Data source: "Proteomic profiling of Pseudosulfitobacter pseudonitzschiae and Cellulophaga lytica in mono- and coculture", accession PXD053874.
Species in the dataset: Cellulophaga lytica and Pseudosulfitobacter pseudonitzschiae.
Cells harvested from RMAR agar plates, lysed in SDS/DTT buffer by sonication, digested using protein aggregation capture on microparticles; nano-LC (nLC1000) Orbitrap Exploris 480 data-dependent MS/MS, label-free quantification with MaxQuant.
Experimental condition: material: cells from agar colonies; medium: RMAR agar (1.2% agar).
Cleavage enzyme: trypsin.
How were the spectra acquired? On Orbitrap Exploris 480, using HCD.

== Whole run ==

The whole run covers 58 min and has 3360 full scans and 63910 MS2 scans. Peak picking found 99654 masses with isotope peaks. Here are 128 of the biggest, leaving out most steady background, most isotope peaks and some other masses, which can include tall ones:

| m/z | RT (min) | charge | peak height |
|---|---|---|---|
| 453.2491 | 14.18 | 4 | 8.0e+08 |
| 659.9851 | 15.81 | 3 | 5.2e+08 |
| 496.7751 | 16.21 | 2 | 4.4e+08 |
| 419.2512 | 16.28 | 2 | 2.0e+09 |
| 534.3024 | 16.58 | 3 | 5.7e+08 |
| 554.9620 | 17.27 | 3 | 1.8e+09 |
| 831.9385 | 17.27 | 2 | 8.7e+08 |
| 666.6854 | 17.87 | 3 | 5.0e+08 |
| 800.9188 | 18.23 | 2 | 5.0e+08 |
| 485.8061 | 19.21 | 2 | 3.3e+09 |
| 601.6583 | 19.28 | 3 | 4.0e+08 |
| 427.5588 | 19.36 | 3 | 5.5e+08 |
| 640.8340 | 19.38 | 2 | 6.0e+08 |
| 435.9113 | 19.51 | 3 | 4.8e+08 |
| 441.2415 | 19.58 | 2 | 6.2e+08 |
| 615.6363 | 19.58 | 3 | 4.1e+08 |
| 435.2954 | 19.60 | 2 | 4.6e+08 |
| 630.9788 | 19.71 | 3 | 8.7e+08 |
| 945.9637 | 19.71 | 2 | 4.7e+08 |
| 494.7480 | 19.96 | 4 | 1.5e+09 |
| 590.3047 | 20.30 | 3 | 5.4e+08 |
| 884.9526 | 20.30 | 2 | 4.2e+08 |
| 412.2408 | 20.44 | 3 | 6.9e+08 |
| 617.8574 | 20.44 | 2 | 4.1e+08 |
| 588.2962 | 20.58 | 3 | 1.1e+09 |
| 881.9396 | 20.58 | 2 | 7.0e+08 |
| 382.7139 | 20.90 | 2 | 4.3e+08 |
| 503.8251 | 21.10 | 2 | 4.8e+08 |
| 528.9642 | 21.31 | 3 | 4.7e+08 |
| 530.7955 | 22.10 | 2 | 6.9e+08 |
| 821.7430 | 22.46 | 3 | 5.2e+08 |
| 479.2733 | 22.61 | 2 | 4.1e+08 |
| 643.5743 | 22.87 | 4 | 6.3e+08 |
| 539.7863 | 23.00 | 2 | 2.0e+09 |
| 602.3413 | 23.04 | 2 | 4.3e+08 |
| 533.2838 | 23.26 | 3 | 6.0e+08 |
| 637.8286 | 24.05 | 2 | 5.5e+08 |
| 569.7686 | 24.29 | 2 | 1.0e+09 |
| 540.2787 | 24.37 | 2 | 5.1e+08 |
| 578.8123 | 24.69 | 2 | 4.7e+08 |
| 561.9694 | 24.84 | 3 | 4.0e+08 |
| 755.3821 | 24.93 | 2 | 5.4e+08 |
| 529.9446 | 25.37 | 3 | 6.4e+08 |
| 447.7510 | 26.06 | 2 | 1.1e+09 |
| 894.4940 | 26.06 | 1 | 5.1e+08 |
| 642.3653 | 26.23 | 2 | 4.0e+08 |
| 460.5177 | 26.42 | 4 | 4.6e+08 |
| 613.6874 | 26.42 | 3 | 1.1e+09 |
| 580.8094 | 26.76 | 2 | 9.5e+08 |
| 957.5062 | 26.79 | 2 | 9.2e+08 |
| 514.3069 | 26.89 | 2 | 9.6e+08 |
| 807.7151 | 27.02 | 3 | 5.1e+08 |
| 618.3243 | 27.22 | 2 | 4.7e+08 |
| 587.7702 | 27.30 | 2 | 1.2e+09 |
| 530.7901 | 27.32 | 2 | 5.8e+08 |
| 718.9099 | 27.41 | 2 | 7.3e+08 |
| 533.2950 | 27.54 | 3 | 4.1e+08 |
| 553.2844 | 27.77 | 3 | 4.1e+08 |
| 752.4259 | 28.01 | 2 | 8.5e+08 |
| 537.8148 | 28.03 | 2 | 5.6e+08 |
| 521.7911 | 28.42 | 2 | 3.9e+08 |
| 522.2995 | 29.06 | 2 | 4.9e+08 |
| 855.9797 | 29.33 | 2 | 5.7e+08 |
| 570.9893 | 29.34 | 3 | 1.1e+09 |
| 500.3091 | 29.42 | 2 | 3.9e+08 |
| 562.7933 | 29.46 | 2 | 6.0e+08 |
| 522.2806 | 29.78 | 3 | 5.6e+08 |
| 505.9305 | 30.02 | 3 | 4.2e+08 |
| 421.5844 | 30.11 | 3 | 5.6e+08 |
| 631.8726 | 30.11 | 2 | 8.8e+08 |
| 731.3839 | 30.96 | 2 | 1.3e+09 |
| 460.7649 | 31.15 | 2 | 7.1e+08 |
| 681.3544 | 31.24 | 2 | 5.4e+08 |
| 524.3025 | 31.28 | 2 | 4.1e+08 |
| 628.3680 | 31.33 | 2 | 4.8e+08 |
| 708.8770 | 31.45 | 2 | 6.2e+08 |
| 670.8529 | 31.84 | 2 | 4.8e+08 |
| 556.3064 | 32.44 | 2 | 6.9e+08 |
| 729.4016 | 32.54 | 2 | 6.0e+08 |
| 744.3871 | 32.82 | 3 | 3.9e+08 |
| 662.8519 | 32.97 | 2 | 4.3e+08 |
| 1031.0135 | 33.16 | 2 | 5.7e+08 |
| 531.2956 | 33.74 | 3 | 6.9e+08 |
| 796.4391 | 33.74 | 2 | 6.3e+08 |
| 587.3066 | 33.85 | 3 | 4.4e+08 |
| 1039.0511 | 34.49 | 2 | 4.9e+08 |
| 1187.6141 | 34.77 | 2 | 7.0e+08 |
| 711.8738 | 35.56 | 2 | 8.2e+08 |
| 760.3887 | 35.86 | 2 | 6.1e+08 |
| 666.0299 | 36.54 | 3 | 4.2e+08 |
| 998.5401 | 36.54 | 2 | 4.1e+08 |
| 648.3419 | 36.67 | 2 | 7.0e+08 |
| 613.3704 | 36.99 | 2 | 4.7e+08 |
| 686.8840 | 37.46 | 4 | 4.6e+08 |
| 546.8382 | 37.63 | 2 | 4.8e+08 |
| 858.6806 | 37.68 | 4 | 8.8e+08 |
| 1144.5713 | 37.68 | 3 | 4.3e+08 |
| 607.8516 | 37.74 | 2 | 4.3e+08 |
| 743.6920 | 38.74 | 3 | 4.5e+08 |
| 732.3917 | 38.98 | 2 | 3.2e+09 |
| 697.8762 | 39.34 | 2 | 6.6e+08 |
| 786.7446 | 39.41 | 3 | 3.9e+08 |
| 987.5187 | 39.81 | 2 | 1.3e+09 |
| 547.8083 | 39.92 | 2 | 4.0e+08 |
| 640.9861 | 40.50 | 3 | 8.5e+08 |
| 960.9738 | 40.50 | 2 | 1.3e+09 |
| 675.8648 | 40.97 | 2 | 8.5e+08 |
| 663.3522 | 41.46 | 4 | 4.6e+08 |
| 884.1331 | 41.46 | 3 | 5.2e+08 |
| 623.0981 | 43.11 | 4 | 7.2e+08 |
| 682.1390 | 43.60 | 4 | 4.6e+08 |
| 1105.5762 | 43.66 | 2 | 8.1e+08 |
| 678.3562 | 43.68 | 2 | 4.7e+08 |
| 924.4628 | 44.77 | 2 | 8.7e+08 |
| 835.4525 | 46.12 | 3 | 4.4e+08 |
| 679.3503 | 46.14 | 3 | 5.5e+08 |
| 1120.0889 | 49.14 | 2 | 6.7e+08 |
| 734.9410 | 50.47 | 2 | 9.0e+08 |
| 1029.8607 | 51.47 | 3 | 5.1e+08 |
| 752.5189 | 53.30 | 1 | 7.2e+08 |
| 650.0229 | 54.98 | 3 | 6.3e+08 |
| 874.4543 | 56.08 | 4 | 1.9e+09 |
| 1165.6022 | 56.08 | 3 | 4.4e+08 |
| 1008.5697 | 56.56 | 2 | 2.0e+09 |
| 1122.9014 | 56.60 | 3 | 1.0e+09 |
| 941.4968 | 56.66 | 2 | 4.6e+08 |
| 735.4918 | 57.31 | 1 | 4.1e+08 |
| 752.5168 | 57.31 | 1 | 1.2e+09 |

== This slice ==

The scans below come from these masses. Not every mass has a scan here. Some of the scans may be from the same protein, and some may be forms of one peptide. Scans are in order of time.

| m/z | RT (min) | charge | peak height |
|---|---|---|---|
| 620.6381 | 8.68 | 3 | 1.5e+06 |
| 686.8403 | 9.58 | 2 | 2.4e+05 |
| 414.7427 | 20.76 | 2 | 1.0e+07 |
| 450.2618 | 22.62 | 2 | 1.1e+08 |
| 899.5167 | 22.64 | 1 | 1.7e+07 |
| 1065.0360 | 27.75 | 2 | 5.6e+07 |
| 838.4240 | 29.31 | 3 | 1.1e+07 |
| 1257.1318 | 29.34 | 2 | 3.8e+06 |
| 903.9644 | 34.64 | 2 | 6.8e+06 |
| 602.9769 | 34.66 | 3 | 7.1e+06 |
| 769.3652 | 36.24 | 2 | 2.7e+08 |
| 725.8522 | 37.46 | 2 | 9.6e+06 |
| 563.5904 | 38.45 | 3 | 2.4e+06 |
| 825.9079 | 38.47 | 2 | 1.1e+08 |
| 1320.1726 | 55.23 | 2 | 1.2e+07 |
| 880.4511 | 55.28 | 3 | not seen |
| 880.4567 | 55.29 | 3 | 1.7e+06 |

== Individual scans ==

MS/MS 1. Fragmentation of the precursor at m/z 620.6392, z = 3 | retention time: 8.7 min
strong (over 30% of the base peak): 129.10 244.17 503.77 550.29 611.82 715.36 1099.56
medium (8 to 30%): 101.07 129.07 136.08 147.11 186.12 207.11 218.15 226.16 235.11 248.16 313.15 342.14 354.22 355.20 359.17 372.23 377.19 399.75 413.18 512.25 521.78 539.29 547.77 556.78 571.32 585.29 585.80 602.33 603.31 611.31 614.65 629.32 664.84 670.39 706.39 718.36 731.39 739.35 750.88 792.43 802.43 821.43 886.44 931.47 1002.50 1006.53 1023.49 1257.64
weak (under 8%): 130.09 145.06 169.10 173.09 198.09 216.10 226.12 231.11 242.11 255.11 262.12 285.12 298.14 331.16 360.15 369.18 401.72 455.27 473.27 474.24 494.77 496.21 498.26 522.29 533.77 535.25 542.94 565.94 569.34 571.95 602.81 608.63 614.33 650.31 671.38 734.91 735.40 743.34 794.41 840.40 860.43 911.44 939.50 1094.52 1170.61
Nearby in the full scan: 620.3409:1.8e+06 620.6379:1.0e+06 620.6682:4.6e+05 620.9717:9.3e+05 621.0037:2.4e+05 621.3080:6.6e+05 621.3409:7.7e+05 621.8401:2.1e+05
Sequence: AGSGSATASAPAEAPKEETK (very strong, 98%)
Source protein: Dihydrolipoamide acetyltransferase component of pyruvate dehydrogenase complex (Celly_2072, F0REB8)
Assigned peaks: a2 = 101.07, b2 = 129.07, y1-H2O = 129.10, y1-NH3 = 130.09, y1 = 147.11, b3-H2O = 198.09, b3 = 216.10, y2 = 248.16, b4-H2O = 255.11, int. PAE = 298.14, int. SATA = 331.16, b5-H2O = 342.14, b5 = 360.15, int. APAE = 369.18, y7 2+ = 401.72, b6-H2O = 413.18, y10 2+ = 550.29, int. PKEET = 585.29, y11 2+ = 585.80, y12 2+ = 629.32, y13 2+ = 664.84, y14 2+ = 715.36, y6 = 731.39, b10-H2O = 743.34, y15 2+ = 750.88, y16 2+ = 794.41, y7 = 802.43, y8 = 931.47, y10 = 1099.56, y11 = 1170.61, y12 = 1257.64

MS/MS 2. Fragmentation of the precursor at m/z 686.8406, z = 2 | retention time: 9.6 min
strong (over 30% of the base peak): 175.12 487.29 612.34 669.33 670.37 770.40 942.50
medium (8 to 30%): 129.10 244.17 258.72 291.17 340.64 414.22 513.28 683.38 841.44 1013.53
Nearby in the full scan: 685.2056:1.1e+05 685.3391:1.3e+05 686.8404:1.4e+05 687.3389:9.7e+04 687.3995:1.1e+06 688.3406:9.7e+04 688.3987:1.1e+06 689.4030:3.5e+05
Relative to scan 1, this peptide measures about 487.23 Da lighter. Shifted by that mass: that scan's y6 to 244.17 (y2 here), y10 to 612.34 (y6 here), y11 to 683.38 (y7 here), y12 to 770.40 (y8 here).
Sequence: AGSGSATASAPAEAPK (strong, 90%)
Source protein: Dihydrolipoamide acetyltransferase component of pyruvate dehydrogenase complex (Celly_2072, F0REB8)
Assigned peaks: y1-H2O = 129.10, y2 = 244.17, y6 = 612.34, y7 = 683.38, y8 = 770.40, y9 = 841.44, y10 = 942.50, y11 = 1013.53

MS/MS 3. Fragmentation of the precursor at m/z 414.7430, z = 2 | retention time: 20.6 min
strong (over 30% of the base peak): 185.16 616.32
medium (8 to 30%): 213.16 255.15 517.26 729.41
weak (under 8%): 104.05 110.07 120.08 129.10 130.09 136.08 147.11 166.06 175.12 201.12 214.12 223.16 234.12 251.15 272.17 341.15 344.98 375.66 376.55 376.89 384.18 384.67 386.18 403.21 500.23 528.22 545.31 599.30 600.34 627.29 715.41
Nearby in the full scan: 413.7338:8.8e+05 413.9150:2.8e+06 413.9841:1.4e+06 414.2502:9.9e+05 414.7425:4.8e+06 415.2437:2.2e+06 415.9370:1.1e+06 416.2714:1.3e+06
Sequence: VIVNMPR (very strong, 99%)
Source protein: Dihydrolipoamide acetyltransferase component of pyruvate dehydrogenase complex (Celly_2072, F0REB8)
Assigned peaks: imm. M = 104.05, y1 = 175.12, a2 = 185.16, b2 = 213.16, int. VN = 214.12, y2-NH3 = 255.15, y2 = 272.17, y3-NH3 = 386.18, y3 = 403.21, y4-NH3 = 500.23, y4 = 517.26, y5-NH3 = 599.30, y5 = 616.32, y6 = 729.41

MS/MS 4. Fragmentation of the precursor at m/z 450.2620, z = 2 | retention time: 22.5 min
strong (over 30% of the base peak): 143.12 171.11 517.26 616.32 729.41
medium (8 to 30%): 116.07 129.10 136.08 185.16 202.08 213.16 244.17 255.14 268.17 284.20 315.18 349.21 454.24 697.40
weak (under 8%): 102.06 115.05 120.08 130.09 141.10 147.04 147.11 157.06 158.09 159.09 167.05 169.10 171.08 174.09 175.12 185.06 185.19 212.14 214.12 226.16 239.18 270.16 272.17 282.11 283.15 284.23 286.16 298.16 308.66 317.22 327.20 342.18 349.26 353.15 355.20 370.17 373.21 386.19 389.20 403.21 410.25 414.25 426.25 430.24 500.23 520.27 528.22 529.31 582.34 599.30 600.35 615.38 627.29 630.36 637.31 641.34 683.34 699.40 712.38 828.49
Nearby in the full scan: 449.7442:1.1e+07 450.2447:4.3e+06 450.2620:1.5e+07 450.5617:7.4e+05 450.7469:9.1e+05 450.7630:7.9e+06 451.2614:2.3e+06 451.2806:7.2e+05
Relative to scan 3, the neutral mass is about 71.04 Da heavier. Recurring here: that scan's y1, y2, y3, y4, y5 and y6. Shifted by that mass: scan 3's b2 to 284.20 (b3 here).
Sequence: AVIVNMPR (very strong, 99%)
Source protein: Dihydrolipoamide acetyltransferase component of pyruvate dehydrogenase complex (Celly_2072, F0REB8)
Assigned peaks: a2 = 143.12, y1-NH3 = 158.09, b2 = 171.11, y1 = 175.12, int. VI-CO = 185.16, int. VI = 213.16, y2-NH3 = 255.14, y2 = 272.17, b3 = 284.20, y5 2+ = 308.66, int. IVN = 327.20, y3-NH3 = 386.19, y3 = 403.21, y4-NH3 = 500.23, y4 = 517.26, y5-NH3 = 599.30, y5 = 616.32, y6-NH3 = 712.38, y6 = 729.41
Probable second peptide in the scan: SNPAVWKP/2 at m/z 449.74, with y1 = 116.07, b2 = 202.08, y2 = 244.17, b4 = 370.17, y3 = 430.24, y4 = 529.31, y5 = 600.35, y6 = 697.40

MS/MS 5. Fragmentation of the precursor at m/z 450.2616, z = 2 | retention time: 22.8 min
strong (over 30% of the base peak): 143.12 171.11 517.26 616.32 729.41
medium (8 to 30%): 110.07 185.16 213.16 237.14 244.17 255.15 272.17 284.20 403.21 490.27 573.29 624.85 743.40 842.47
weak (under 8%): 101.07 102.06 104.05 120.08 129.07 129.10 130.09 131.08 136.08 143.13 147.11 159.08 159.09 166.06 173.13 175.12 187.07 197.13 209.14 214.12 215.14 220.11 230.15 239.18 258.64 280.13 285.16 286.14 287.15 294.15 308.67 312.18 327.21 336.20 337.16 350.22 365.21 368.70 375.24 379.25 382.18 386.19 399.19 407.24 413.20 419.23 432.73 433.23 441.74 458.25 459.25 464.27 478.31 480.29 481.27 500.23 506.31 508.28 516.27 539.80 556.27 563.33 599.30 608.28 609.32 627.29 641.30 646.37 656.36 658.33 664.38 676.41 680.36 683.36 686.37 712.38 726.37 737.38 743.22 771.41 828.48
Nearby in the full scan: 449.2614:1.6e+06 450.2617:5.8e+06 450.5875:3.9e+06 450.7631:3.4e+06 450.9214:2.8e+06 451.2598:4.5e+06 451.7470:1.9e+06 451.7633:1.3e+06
The same precursor as scan 4 and at about the same time. The peaks in common include that scan's b3, y1, y2, y3, y4, y5, y5 2+ and y6.
Sequence: AVIVNMPR (very strong, 99%)
Source protein: Dihydrolipoamide acetyltransferase component of pyruvate dehydrogenase complex (Celly_2072, F0REB8)
Assigned peaks: imm. M = 104.05, a2 = 143.12, b2 = 171.11, y1 = 175.12, int. VI-CO = 185.16, int. VI = 213.16, int. VN = 214.12, y2-NH3 = 255.15, y2 = 272.17, b3 = 284.20, y5 2+ = 308.67, y6 2+ = 365.21, y3-NH3 = 386.19, y3 = 403.21, int. IVNM = 458.25, y4-NH3 = 500.23, y4 = 517.26, y5-NH3 = 599.30, y5 = 616.32, y6-NH3 = 712.38, y6 = 729.41, y7 = 828.48
Probable second peptide in the scan: TGIVHVGIGGFHR/3 at m/z 450.59, with b2 = 159.08, y2 = 312.18, y3 = 459.25, b5 = 508.28, y4 = 516.27, y5 = 573.29, b7 = 664.38, y6 = 686.37, y7 = 743.40, y8 = 842.47

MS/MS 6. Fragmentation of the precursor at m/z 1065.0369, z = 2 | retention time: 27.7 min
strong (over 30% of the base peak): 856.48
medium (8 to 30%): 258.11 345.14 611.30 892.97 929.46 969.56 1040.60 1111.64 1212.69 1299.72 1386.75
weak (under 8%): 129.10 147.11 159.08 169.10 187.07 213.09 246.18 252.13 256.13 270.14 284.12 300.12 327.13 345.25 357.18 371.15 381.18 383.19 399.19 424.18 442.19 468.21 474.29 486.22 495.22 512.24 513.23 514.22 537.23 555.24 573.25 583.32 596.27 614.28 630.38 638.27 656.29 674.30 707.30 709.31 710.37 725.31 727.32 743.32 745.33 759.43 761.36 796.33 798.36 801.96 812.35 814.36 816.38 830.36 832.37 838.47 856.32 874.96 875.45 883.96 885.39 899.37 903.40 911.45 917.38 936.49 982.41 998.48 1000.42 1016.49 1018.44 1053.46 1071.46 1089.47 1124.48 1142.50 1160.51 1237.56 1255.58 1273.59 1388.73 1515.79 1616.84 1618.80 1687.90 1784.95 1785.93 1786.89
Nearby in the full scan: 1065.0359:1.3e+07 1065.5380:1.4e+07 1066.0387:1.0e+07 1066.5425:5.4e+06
Sequence: DAASPATESSTAAIPEGVEVVK (very strong, 99%)
Source protein: Dihydrolipoamide acetyltransferase component of pyruvate dehydrogenase complex (Celly_2072, F0REB8)
Assigned peaks: y1-H2O = 129.10, y1 = 147.11, a2 = 159.08, int. PA = 169.10, b2 = 187.07, y2 = 246.18, int. PAT-H2O = 252.13, int. ASP = 256.13, b3 = 258.11, int. PAT = 270.14, int. PEG = 284.12, b4-H2O = 327.13, b4 = 345.14, y3 = 345.25, int. SPAT = 357.18, int. PEGV = 383.19, int. PATE = 399.19, b5-H2O = 424.18, b5 = 442.19, y4 = 474.29, int. PATES = 486.22, b6-H2O = 495.22, int. PEGVE = 512.24, b6 = 513.23, int. PATESS = 573.25, b7-H2O = 596.27, int. PEGVEV = 611.30, b7 = 614.28, y6 = 630.38, b8-H2O = 725.31, b8 = 743.32, y7 = 759.43, b9-H2O = 812.35, b9 = 830.36, y8-H2O = 838.47, y8 = 856.48, y18-H2O 2+ = 883.96, y18 2+ = 892.97, b10-H2O = 899.37, b10 = 917.38, y19 2+ = 936.49, y9 = 969.56, b11-H2O = 1000.42, b11 = 1018.44, y10 = 1040.60, b12-H2O = 1071.46, b12 = 1089.47, y11 = 1111.64, b13-H2O = 1142.50, b13 = 1160.51, y12 = 1212.69, b14-H2O = 1255.58, b14 = 1273.59, y13 = 1299.72, y14 = 1386.75, y15 = 1515.79, y16 = 1616.84

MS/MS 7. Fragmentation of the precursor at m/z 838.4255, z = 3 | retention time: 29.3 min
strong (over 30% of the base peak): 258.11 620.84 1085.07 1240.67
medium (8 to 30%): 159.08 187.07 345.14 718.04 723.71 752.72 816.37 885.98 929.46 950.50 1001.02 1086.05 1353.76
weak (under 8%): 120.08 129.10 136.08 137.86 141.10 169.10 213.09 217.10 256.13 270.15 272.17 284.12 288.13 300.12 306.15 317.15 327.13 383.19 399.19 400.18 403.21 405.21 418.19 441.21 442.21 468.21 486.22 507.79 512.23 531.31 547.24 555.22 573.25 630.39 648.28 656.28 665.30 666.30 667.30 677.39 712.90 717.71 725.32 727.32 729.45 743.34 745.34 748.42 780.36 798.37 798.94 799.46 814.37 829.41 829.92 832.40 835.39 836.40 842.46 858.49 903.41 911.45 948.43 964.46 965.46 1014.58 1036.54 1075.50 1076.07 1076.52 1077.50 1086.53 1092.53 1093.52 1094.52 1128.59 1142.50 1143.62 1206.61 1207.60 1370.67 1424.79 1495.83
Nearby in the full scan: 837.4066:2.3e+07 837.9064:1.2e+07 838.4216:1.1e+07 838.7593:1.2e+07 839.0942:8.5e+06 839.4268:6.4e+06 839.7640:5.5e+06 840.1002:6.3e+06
Compared with scan 6, this peptide measures about 384.20 Da heavier. The peaks in common include that scan's b2, b3 and b4. Shifted by that mass: that scan's y1 to 531.31 (y4 here), y4 to 858.49 (y7 here), y6 to 1014.58 (y9 here), y7 to 1143.62 (y10 here), y8 to 1240.67 (y11 here).
Sequence: DAASPATESSTAAIPEGVEVVKMPR (very strong, 99%)
Source protein: Dihydrolipoamide acetyltransferase component of pyruvate dehydrogenase complex (Celly_2072, F0REB8)
Assigned peaks: int. PA-CO = 141.10, a2 = 159.08, int. PA = 169.10, b2 = 187.07, int. ASP = 256.13, b3 = 258.11, int. PAT = 270.15, y2 = 272.17, int. PEG = 284.12, a4 = 317.15, b4-H2O = 327.13, b4 = 345.14, int. PEGV = 383.19, int. PATE = 399.19, y3 = 403.21, int. PATES = 486.22, y9 2+ = 507.79, int. PEGVE = 512.23, y4 = 531.31, int. PATESS = 573.25, y11 2+ = 620.84, y12 2+ = 677.39, y13 2+ = 712.90, b8-H2O = 725.32, y14 2+ = 748.42, y22 3+ = 752.72, y15 2+ = 798.94, y16 2+ = 842.46, y7 = 858.49, y17 2+ = 885.98, y18 2+ = 950.50, y19 2+ = 1001.02, y9 = 1014.58, y20 2+ = 1036.54, y21-H2O 2+ = 1076.07, y21 2+ = 1085.07, y22 2+ = 1128.59, b13-H2O = 1142.50, y10 = 1143.62, y11 = 1240.67, y12 = 1353.76, y13 = 1424.79, y14 = 1495.83

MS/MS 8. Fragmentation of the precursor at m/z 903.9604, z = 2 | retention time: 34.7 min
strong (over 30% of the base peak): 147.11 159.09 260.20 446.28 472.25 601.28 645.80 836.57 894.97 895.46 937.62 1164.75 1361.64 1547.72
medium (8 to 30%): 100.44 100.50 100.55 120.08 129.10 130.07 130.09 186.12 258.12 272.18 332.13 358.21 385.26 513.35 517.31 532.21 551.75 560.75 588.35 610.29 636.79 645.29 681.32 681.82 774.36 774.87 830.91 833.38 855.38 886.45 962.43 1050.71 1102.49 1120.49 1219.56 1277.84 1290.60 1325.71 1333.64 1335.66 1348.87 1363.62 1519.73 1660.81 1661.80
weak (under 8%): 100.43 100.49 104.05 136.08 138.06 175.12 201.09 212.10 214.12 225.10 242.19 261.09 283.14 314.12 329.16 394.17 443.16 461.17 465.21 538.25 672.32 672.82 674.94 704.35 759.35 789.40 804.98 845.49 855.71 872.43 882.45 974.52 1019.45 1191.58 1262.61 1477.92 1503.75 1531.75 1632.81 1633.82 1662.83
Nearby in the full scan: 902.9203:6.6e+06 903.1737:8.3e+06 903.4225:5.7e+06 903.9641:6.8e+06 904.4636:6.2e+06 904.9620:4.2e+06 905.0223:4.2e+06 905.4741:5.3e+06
Sequence: RLSDTMEEGTVAAWLK (very strong, 99%)
Source protein: Dihydrolipoamide acetyltransferase component of pyruvate dehydrogenase complex (Celly_2072, F0REB8)
Assigned peaks: imm. M = 104.05, y1-H2O = 129.10, y1-NH3 = 130.09, y1 = 147.11, imm. W = 159.09, y2-H2O = 242.19, int. AW = 258.12, y2 = 260.20, int. ME = 261.09, int. AAW = 329.16, y3 = 446.28, b4 = 472.25, y4 = 517.31, b10-H2O 2+ = 551.75, b10 2+ = 560.75, y5 = 588.35, b11-H2O 2+ = 601.28, b11 2+ = 610.29, b12-H2O 2+ = 636.79, b12 2+ = 645.80, b13-H2O 2+ = 672.32, b13-NH3 2+ = 672.82, b13 2+ = 681.32, b13 2+ 13C = 681.82, b6 = 704.35, b14 2+ = 774.36, b14 2+ 13C = 774.87, b15 2+ = 830.91, b7 = 833.38, y8 = 845.49, b8 = 962.43, y9 = 974.52, b9 = 1019.45, b10-H2O = 1102.49, b10 = 1120.49, a11 = 1191.58, b11 = 1219.56, a12 = 1262.61, b12 = 1290.60, a13 = 1333.64, y12 = 1335.66, b13 = 1361.64, y14-H2O = 1519.73, b14 = 1547.72, y15-H2O = 1632.81, y15-H2O 13C = 1633.82, b15 = 1660.81

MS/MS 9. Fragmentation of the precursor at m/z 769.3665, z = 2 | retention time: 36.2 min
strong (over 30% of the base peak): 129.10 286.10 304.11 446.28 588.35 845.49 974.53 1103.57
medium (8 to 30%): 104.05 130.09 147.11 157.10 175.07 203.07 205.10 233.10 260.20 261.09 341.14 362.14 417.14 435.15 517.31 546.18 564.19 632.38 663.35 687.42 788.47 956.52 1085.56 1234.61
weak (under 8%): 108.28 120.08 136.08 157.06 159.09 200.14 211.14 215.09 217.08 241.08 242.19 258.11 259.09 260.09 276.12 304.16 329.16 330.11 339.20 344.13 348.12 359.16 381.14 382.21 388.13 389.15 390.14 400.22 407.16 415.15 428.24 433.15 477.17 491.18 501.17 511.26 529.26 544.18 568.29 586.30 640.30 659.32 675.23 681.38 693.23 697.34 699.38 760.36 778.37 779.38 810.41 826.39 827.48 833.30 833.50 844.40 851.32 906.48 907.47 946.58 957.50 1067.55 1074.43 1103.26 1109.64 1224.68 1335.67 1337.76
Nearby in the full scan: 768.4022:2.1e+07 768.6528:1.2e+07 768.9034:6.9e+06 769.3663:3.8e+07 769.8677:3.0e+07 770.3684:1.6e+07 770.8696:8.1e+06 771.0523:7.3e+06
Relative to scan 8, this peptide measures about 269.19 Da lighter. The peaks in common include scan 8's y1, y2, y3, y4, y5, y8, y9 and y12. Moved by the same mass: scan 8's b4 to 203.07 (b2 here), b6 to 435.15 (b4 here), b7 to 564.19 (b5 here), b8 to 693.23 (b6 here).
Sequence: SDTMEEGTVAAWLK (very strong, 99%)
Source protein: Dihydrolipoamide acetyltransferase component of pyruvate dehydrogenase complex (Celly_2072, F0REB8)
Assigned peaks: imm. M = 104.05, y1-H2O = 129.10, y1-NH3 = 130.09, y1 = 147.11, imm. W = 159.09, a2 = 175.07, b2 = 203.07, int. TM-CO = 205.10, int. TM-H2O = 215.09, int. DT = 217.08, int. TM = 233.10, int. EE-H2O = 241.08, y2-H2O = 242.19, int. EE = 259.09, y2 = 260.20, int. ME = 261.09, a3 = 276.12, b3-H2O = 286.10, b3 = 304.11, int. AAW = 329.16, int. DTM-H2O = 330.11, int. TME-H2O = 344.13, int. DTM = 348.12, int. TME = 362.14, int. MEE = 390.14, b4-H2O = 417.14, b4 = 435.15, y3 = 446.28, int. DTME = 477.17, int. TMEE = 491.18, y4 = 517.31, b5-H2O = 546.18, b5 = 564.19, y5 = 588.35, b6-H2O = 675.23, y6 = 687.42, b6 = 693.23, precursor-H2O 2+ = 760.36, y7 = 788.47, y8-H2O = 827.48, b8-H2O = 833.30, y8 = 845.49, y9-H2O = 956.52, y9-NH3 = 957.50, y9 = 974.53, y10-H2O = 1085.56, y10 = 1103.57, y11 = 1234.61, y12 = 1335.67

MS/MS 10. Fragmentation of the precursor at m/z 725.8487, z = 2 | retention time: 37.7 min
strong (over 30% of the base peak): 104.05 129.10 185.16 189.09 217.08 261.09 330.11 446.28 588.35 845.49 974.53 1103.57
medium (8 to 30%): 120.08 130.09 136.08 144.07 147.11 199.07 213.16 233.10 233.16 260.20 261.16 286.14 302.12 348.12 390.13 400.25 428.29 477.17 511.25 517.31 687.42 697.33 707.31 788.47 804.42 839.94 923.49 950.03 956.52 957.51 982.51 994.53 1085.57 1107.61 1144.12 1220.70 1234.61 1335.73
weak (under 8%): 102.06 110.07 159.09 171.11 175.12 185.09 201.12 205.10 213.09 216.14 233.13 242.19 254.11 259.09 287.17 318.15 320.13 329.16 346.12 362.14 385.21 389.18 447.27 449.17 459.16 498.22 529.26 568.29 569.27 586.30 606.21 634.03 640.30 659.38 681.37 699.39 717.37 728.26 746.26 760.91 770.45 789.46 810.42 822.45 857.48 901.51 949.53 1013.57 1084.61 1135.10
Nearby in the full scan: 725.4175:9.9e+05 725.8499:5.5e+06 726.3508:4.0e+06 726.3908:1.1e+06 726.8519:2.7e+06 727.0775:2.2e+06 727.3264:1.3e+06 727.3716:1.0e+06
Relative to scan 9, this peptide measures about 87.04 Da lighter. Shared peaks include that scan's y4, y5, y6, y7, y8, y9, y10 and y11. Shifted by that mass: that scan's b3 to 217.08 (b2 here), b4 to 348.12 (b3 here), b5 to 477.17 (b4 here).
Sequence: DTMEEGTVAAWLK (very strong, 99%)
Source protein: Dihydrolipoamide acetyltransferase component of pyruvate dehydrogenase complex (Celly_2072, F0REB8)
Assigned peaks: imm. E = 102.06, imm. M = 104.05, y1-H2O = 129.10, y1-NH3 = 130.09, y1 = 147.11, imm. W = 159.09, int. VA = 171.11, a2 = 189.09, b2-H2O = 199.07, int. TV = 201.12, int. TM-CO = 205.10, b2 = 217.08, int. TM = 233.10, y2-H2O = 242.19, int. EE = 259.09, y2 = 260.20, int. ME = 261.09, a3 = 320.13, int. AAW = 329.16, b3-H2O = 330.11, b3 = 348.12, int. TME = 362.14, int. MEE = 390.13, y3 = 446.28, a4 = 449.17, b4-H2O = 459.16, b4 = 477.17, y4 = 517.31, y5 = 588.35, b5 = 606.21, y6 = 687.42, b7-H2O = 746.26, y7-H2O = 770.45, y7 = 788.47, y8 = 845.49, y9-H2O = 956.52, y9-NH3 = 957.51, y9 = 974.53, y10-H2O = 1085.57, y10 = 1103.57, y11 = 1234.61

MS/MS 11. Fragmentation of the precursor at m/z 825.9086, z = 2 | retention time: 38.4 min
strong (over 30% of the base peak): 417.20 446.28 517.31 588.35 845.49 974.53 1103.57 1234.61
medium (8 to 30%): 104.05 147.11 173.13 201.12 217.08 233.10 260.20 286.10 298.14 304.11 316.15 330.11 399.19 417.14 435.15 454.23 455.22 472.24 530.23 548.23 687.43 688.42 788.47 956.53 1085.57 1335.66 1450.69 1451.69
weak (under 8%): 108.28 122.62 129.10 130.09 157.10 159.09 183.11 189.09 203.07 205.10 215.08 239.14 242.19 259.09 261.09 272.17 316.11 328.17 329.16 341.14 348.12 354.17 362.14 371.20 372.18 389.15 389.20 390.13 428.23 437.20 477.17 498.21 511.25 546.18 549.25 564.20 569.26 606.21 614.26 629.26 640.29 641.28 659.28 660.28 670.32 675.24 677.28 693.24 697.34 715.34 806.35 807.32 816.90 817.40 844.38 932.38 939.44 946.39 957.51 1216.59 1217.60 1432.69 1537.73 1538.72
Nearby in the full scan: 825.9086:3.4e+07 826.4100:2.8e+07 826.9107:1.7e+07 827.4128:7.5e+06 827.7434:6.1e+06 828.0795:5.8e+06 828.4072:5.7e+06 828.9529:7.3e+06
Against scan 9, the neutral mass is about 113.08 Da heavier. Shared peaks include that scan's y5, y6, y7, y8, y9, y10, y11 and y12. Shifted by that mass: that scan's b2 to 316.15 (b3 here), b3 to 417.20 (b4 here), b4 to 548.23 (b5 here), b5 to 677.28 (b6 here).
Sequence: LSDTMEEGTVAAWLK (very strong, 99%)
Source protein: Dihydrolipoamide acetyltransferase component of pyruvate dehydrogenase complex (Celly_2072, F0REB8)
Assigned peaks: imm. M = 104.05, y1-H2O = 129.10, y1-NH3 = 130.09, y1 = 147.11, imm. W = 159.09, a2 = 173.13, b2-H2O = 183.11, int. DT-CO = 189.09, b2 = 201.12, int. SD = 203.07, int. TM-CO = 205.10, int. TM-H2O = 215.08, int. DT = 217.08, int. TM = 233.10, y2-H2O = 242.19, int. EE = 259.09, y2 = 260.20, int. ME = 261.09, int. SDT-H2O = 286.10, b3-H2O = 298.14, int. SDT = 304.11, b3 = 316.15, int. AAW = 329.16, int. DTM-H2O = 330.11, int. DTM = 348.12, int. TME = 362.14, a4 = 389.20, int. MEE = 390.13, b4-H2O = 399.19, b4 = 417.20, int. VAAW = 428.23, int. SDTM = 435.15, y3 = 446.28, int. DTME = 477.17, y4 = 517.31, b5-H2O = 530.23, b5 = 548.23, y5 = 588.35, b6-H2O = 659.28, b6 = 677.28, y6 = 687.43, y7 = 788.47, precursor-H2O 2+ = 816.90, precursor-NH3 2+ = 817.40, y8 = 845.49, b9-H2O = 946.39, y9-H2O = 956.53, y9-NH3 = 957.51, y9 = 974.53, y10-H2O = 1085.57, y10 = 1103.57, y11-H2O = 1216.59, y11-NH3 = 1217.60, y11 = 1234.61, y12 = 1335.66, y13-H2O = 1432.69, y13 = 1450.69, y13 13C = 1451.69, y14 = 1537.73

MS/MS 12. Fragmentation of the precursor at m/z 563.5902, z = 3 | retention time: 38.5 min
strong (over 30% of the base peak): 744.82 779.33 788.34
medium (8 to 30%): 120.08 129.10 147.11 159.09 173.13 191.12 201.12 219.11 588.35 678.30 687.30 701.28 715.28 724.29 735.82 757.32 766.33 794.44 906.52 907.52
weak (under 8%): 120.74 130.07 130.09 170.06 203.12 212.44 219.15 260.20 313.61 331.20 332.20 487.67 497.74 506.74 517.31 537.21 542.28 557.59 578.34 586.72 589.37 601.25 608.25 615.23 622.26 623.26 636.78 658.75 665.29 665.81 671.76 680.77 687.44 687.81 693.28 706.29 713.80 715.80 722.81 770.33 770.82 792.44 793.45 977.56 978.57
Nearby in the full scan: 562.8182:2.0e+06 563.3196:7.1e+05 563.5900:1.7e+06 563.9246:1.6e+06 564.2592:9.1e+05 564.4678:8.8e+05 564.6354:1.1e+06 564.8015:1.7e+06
Compared with scan 11, this peptide measures about 37.95 Da heavier. Shared peaks include scan 11's b2, y1, y2, y4 and y5.
Sequence: LSDTMEEGTVAAWLK + a calcium ion in place of two protons (+37.947 Da) (site open) (strong, 90%)
Source protein: Dihydrolipoamide acetyltransferase component of pyruvate dehydrogenase complex (Celly_2072, F0REB8)
Assigned peaks: y1-H2O = 129.10, y1-NH3 = 130.09, y1 = 147.11, imm. W = 159.09, a2 = 173.13, b2 = 201.12, y2 = 260.20, y9-H2O 2+ = 497.74, y9 2+ = 506.74, y4 = 517.31, precursor-H2O 3+ = 557.59, y5 = 588.35, y11 2+ = 636.78, y12-H2O 2+ = 678.30, y13-H2O 2+ = 735.82, y13 2+ = 744.82, y14-H2O 2+ = 779.33, y14 2+ = 788.34

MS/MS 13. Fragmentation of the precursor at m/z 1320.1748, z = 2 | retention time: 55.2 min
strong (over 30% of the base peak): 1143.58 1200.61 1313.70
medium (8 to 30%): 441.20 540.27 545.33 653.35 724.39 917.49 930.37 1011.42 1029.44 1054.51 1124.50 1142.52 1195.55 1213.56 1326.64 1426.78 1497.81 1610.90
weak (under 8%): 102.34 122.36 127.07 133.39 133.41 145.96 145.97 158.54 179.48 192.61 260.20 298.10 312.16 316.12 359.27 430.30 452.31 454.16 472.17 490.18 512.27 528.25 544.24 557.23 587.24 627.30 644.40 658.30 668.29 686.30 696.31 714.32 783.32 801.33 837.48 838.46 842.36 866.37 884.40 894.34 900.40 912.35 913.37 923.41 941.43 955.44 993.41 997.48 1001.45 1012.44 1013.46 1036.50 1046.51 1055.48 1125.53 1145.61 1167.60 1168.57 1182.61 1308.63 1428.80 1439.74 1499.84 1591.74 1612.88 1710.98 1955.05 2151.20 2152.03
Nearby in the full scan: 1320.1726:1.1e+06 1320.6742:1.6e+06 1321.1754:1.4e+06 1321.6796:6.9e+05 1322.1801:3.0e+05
Sequence: EGESSPVDEVLAIIGPEGTDVDAVLK (very strong, 99%)
Source protein: Dihydrolipoamide acetyltransferase component of pyruvate dehydrogenase complex (Celly_2072, F0REB8)
Assigned peaks: y2 = 260.20, b3-H2O = 298.10, int. PVD = 312.16, b3 = 316.12, y3 = 359.27, y4 = 430.30, int. PVDE = 441.20, b5-H2O = 472.17, b5 = 490.18, int. PVDEV = 540.27, y5 = 545.33, b6 = 587.24, y6 = 644.40, int. PVDEVL = 653.35, b7-H2O = 668.29, b7 = 686.30, b8-H2O = 783.32, b8 = 801.33, b9-H2O = 912.35, y9 = 917.49, b9 = 930.37, b10-H2O = 1011.42, b10 = 1029.44, b11-H2O = 1124.50, b11 = 1142.52, y11 = 1143.58, y12-H2O = 1182.61, b12-H2O = 1195.55, y12 = 1200.61, b12 = 1213.56, b13-H2O = 1308.63, y13 = 1313.70, b13 = 1326.64, y14 = 1426.78, b14 = 1439.74, y15 = 1497.81, y16 = 1610.90

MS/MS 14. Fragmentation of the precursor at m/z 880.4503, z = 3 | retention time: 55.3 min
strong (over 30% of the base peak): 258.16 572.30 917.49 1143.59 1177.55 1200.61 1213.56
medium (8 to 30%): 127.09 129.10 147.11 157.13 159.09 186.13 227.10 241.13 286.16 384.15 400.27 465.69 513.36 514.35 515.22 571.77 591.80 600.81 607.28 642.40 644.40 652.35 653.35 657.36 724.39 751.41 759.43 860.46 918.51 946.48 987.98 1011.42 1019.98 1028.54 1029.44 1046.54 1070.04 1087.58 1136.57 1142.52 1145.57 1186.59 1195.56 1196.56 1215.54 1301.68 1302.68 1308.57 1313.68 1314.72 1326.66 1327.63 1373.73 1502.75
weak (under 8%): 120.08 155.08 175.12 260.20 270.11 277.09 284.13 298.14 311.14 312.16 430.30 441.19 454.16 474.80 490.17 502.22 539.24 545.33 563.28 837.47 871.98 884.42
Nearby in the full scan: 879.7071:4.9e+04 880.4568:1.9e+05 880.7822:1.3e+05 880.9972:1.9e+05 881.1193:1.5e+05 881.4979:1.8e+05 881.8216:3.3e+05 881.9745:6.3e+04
The same neutral mass as scan 13, in a different charge state and at about the same time. Shared peaks include scan 13's y2, y4, y5, y6, y9, y11, y12 and y13.
Sequence: EGESSPVDEVLAIIGPEGTDVDAVLK (very strong, 99%)
Source protein: Dihydrolipoamide acetyltransferase component of pyruvate dehydrogenase complex (Celly_2072, F0REB8)
Assigned peaks: int. GP-CO = 127.09, y1-H2O = 129.10, y1 = 147.11, int. GP = 155.08, int. PE = 227.10, y2 = 260.20, int. GPE = 284.13, int. PVD = 312.16, y4 = 430.30, b5 = 490.17, y5 = 545.33, y11-H2O 2+ = 563.28, y11 2+ = 572.30, y12-H2O 2+ = 591.80, y12 2+ = 600.81, y6 = 644.40, int. PVDEVL = 653.35, y13 2+ = 657.36, y7 = 759.43, y8 = 860.46, y9 = 917.49, b10-H2O = 1011.42, y10-H2O = 1028.54, b10 = 1029.44, y10 = 1046.54, b11 = 1142.52, y11 = 1143.59, b12-H2O = 1195.56, b12-H2O 13C = 1196.56, y12 = 1200.61, b12 = 1213.56, y13 = 1313.68, b13 = 1326.66

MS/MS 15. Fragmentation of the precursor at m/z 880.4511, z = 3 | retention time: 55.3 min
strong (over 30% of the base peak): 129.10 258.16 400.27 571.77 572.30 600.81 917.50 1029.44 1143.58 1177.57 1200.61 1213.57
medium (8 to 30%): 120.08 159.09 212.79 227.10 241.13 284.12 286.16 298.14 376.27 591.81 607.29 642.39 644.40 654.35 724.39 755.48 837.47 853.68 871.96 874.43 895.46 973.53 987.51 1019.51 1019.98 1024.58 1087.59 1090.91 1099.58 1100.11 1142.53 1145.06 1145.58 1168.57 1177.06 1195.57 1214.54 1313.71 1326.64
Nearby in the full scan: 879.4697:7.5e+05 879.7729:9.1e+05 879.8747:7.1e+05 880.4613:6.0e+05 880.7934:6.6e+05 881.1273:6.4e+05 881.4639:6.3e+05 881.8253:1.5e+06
The same precursor as scan 14 and at about the same time. The peaks in common include scan 14's b12, b13, y6, y9, y11, y11 2+, y12 and y12 2+.
Sequence: EGESSPVDEVLAIIGPEGTDVDAVLK (strong, 90%)
Source protein: Dihydrolipoamide acetyltransferase component of pyruvate dehydrogenase complex (Celly_2072, F0REB8)
Assigned peaks: y1-H2O = 129.10, int. PE = 227.10, int. GPE = 284.12, y11 2+ = 572.30, y12-H2O 2+ = 591.81, y12 2+ = 600.81, y6 = 644.40, precursor-H2O 3+ = 874.43, y9 = 917.50, b10 = 1029.44, b11 = 1142.53, y11 = 1143.58, y12 = 1200.61, b12 = 1213.57, y13 = 1313.71, b13 = 1326.64

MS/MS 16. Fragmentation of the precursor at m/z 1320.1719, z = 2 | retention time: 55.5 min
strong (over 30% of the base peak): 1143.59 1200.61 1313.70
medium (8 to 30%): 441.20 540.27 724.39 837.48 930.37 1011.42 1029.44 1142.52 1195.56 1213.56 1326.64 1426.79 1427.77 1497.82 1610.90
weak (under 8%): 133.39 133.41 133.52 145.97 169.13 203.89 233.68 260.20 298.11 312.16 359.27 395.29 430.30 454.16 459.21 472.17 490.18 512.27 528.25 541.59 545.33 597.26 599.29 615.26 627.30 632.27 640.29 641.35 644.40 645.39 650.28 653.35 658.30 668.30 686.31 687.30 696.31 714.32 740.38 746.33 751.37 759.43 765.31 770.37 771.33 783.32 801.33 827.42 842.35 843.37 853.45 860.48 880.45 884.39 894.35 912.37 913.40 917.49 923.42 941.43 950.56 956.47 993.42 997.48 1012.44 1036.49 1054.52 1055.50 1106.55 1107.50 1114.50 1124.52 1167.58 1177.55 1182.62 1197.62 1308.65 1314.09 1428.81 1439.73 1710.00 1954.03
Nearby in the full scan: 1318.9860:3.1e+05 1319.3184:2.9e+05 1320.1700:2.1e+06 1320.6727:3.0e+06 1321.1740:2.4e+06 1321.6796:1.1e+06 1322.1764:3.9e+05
Same neutral mass as scan 14, in a different charge state and at about the same time. Recurring here: scan 14's y5, y6, y7, y8, y9, y11, y12 and y13.
Sequence: EGESSPVDEVLAIIGPEGTDVDAVLK (very strong, 99%)
Source protein: Dihydrolipoamide acetyltransferase component of pyruvate dehydrogenase complex (Celly_2072, F0REB8)
Assigned peaks: y2 = 260.20, b3-H2O = 298.11, int. PVD = 312.16, y3 = 359.27, y4 = 430.30, int. PVDE = 441.20, b5-H2O = 472.17, b5 = 490.18, int. PVDEV = 540.27, y5 = 545.33, y6 = 644.40, int. PVDEVL = 653.35, a7 = 658.30, b7-H2O = 668.30, b7 = 686.31, y7 = 759.43, b8-H2O = 783.32, b8 = 801.33, y8 = 860.48, b9-H2O = 912.37, y9 = 917.49, b9 = 930.37, b10-H2O = 1011.42, b10 = 1029.44, b11-H2O = 1124.52, b11 = 1142.52, y11 = 1143.59, y12-H2O = 1182.62, b12-H2O = 1195.56, y12 = 1200.61, b12 = 1213.56, b13-H2O = 1308.65, y13 = 1313.70, b13 = 1326.64, y14 = 1426.79, b14 = 1439.73, y15 = 1497.82, y16 = 1610.90, y19 = 1954.03

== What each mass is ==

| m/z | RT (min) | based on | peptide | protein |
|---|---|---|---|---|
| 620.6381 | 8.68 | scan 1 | AGSGSATASAPAEAPKEETK | Dihydrolipoamide acetyltransferase component of pyruvate dehydrogenase complex (F0REB8) |
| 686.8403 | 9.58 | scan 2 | AGSGSATASAPAEAPK | Dihydrolipoamide acetyltransferase component of pyruvate dehydrogenase complex (F0REB8) |
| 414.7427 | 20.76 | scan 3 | VIVNMPR | Dihydrolipoamide acetyltransferase component of pyruvate dehydrogenase complex (F0REB8) |
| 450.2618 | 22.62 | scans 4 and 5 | AVIVNMPR | Dihydrolipoamide acetyltransferase component of pyruvate dehydrogenase complex (F0REB8) |
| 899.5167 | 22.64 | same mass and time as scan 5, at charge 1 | AVIVNMPR | Dihydrolipoamide acetyltransferase component of pyruvate dehydrogenase complex (F0REB8) |
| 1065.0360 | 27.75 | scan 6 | DAASPATESSTAAIPEGVEVVK | Dihydrolipoamide acetyltransferase component of pyruvate dehydrogenase complex (F0REB8) |
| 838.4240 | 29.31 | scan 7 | DAASPATESSTAAIPEGVEVVKMPR | Dihydrolipoamide acetyltransferase component of pyruvate dehydrogenase complex (F0REB8) |
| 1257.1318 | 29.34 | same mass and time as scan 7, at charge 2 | DAASPATESSTAAIPEGVEVVKMPR | Dihydrolipoamide acetyltransferase component of pyruvate dehydrogenase complex (F0REB8) |
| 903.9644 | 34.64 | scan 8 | RLSDTMEEGTVAAWLK | Dihydrolipoamide acetyltransferase component of pyruvate dehydrogenase complex (F0REB8) |
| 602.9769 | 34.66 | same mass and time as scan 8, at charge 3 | RLSDTMEEGTVAAWLK | Dihydrolipoamide acetyltransferase component of pyruvate dehydrogenase complex (F0REB8) |
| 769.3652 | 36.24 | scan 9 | SDTMEEGTVAAWLK | Dihydrolipoamide acetyltransferase component of pyruvate dehydrogenase complex (F0REB8) |
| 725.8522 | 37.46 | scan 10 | DTMEEGTVAAWLK | Dihydrolipoamide acetyltransferase component of pyruvate dehydrogenase complex (F0REB8) |
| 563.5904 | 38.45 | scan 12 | LSDTMEEGTVAAWLK with a calcium ion in place of two protons (+37.947 Da) (unlocalised) | Dihydrolipoamide acetyltransferase component of pyruvate dehydrogenase complex (F0REB8) |
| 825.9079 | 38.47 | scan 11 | LSDTMEEGTVAAWLK | Dihydrolipoamide acetyltransferase component of pyruvate dehydrogenase complex (F0REB8) |
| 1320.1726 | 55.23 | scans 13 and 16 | EGESSPVDEVLAIIGPEGTDVDAVLK | Dihydrolipoamide acetyltransferase component of pyruvate dehydrogenase complex (F0REB8) |
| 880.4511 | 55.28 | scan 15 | EGESSPVDEVLAIIGPEGTDVDAVLK | Dihydrolipoamide acetyltransferase component of pyruvate dehydrogenase complex (F0REB8) |
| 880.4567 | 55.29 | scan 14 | EGESSPVDEVLAIIGPEGTDVDAVLK | Dihydrolipoamide acetyltransferase component of pyruvate dehydrogenase complex (F0REB8) |

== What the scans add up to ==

- Scans 1, 2, 3, 4, 5, 6, 7, 8, 9, 10, 11, 12, 13, 14, 15 and 16: 11 peptides of Dihydrolipoamide acetyltransferase component of pyruvate dehydrogenase complex (Celly_2072, F0REB8). These scans cover residues 2-24, 106-130 and 184-229 of its 541 residues.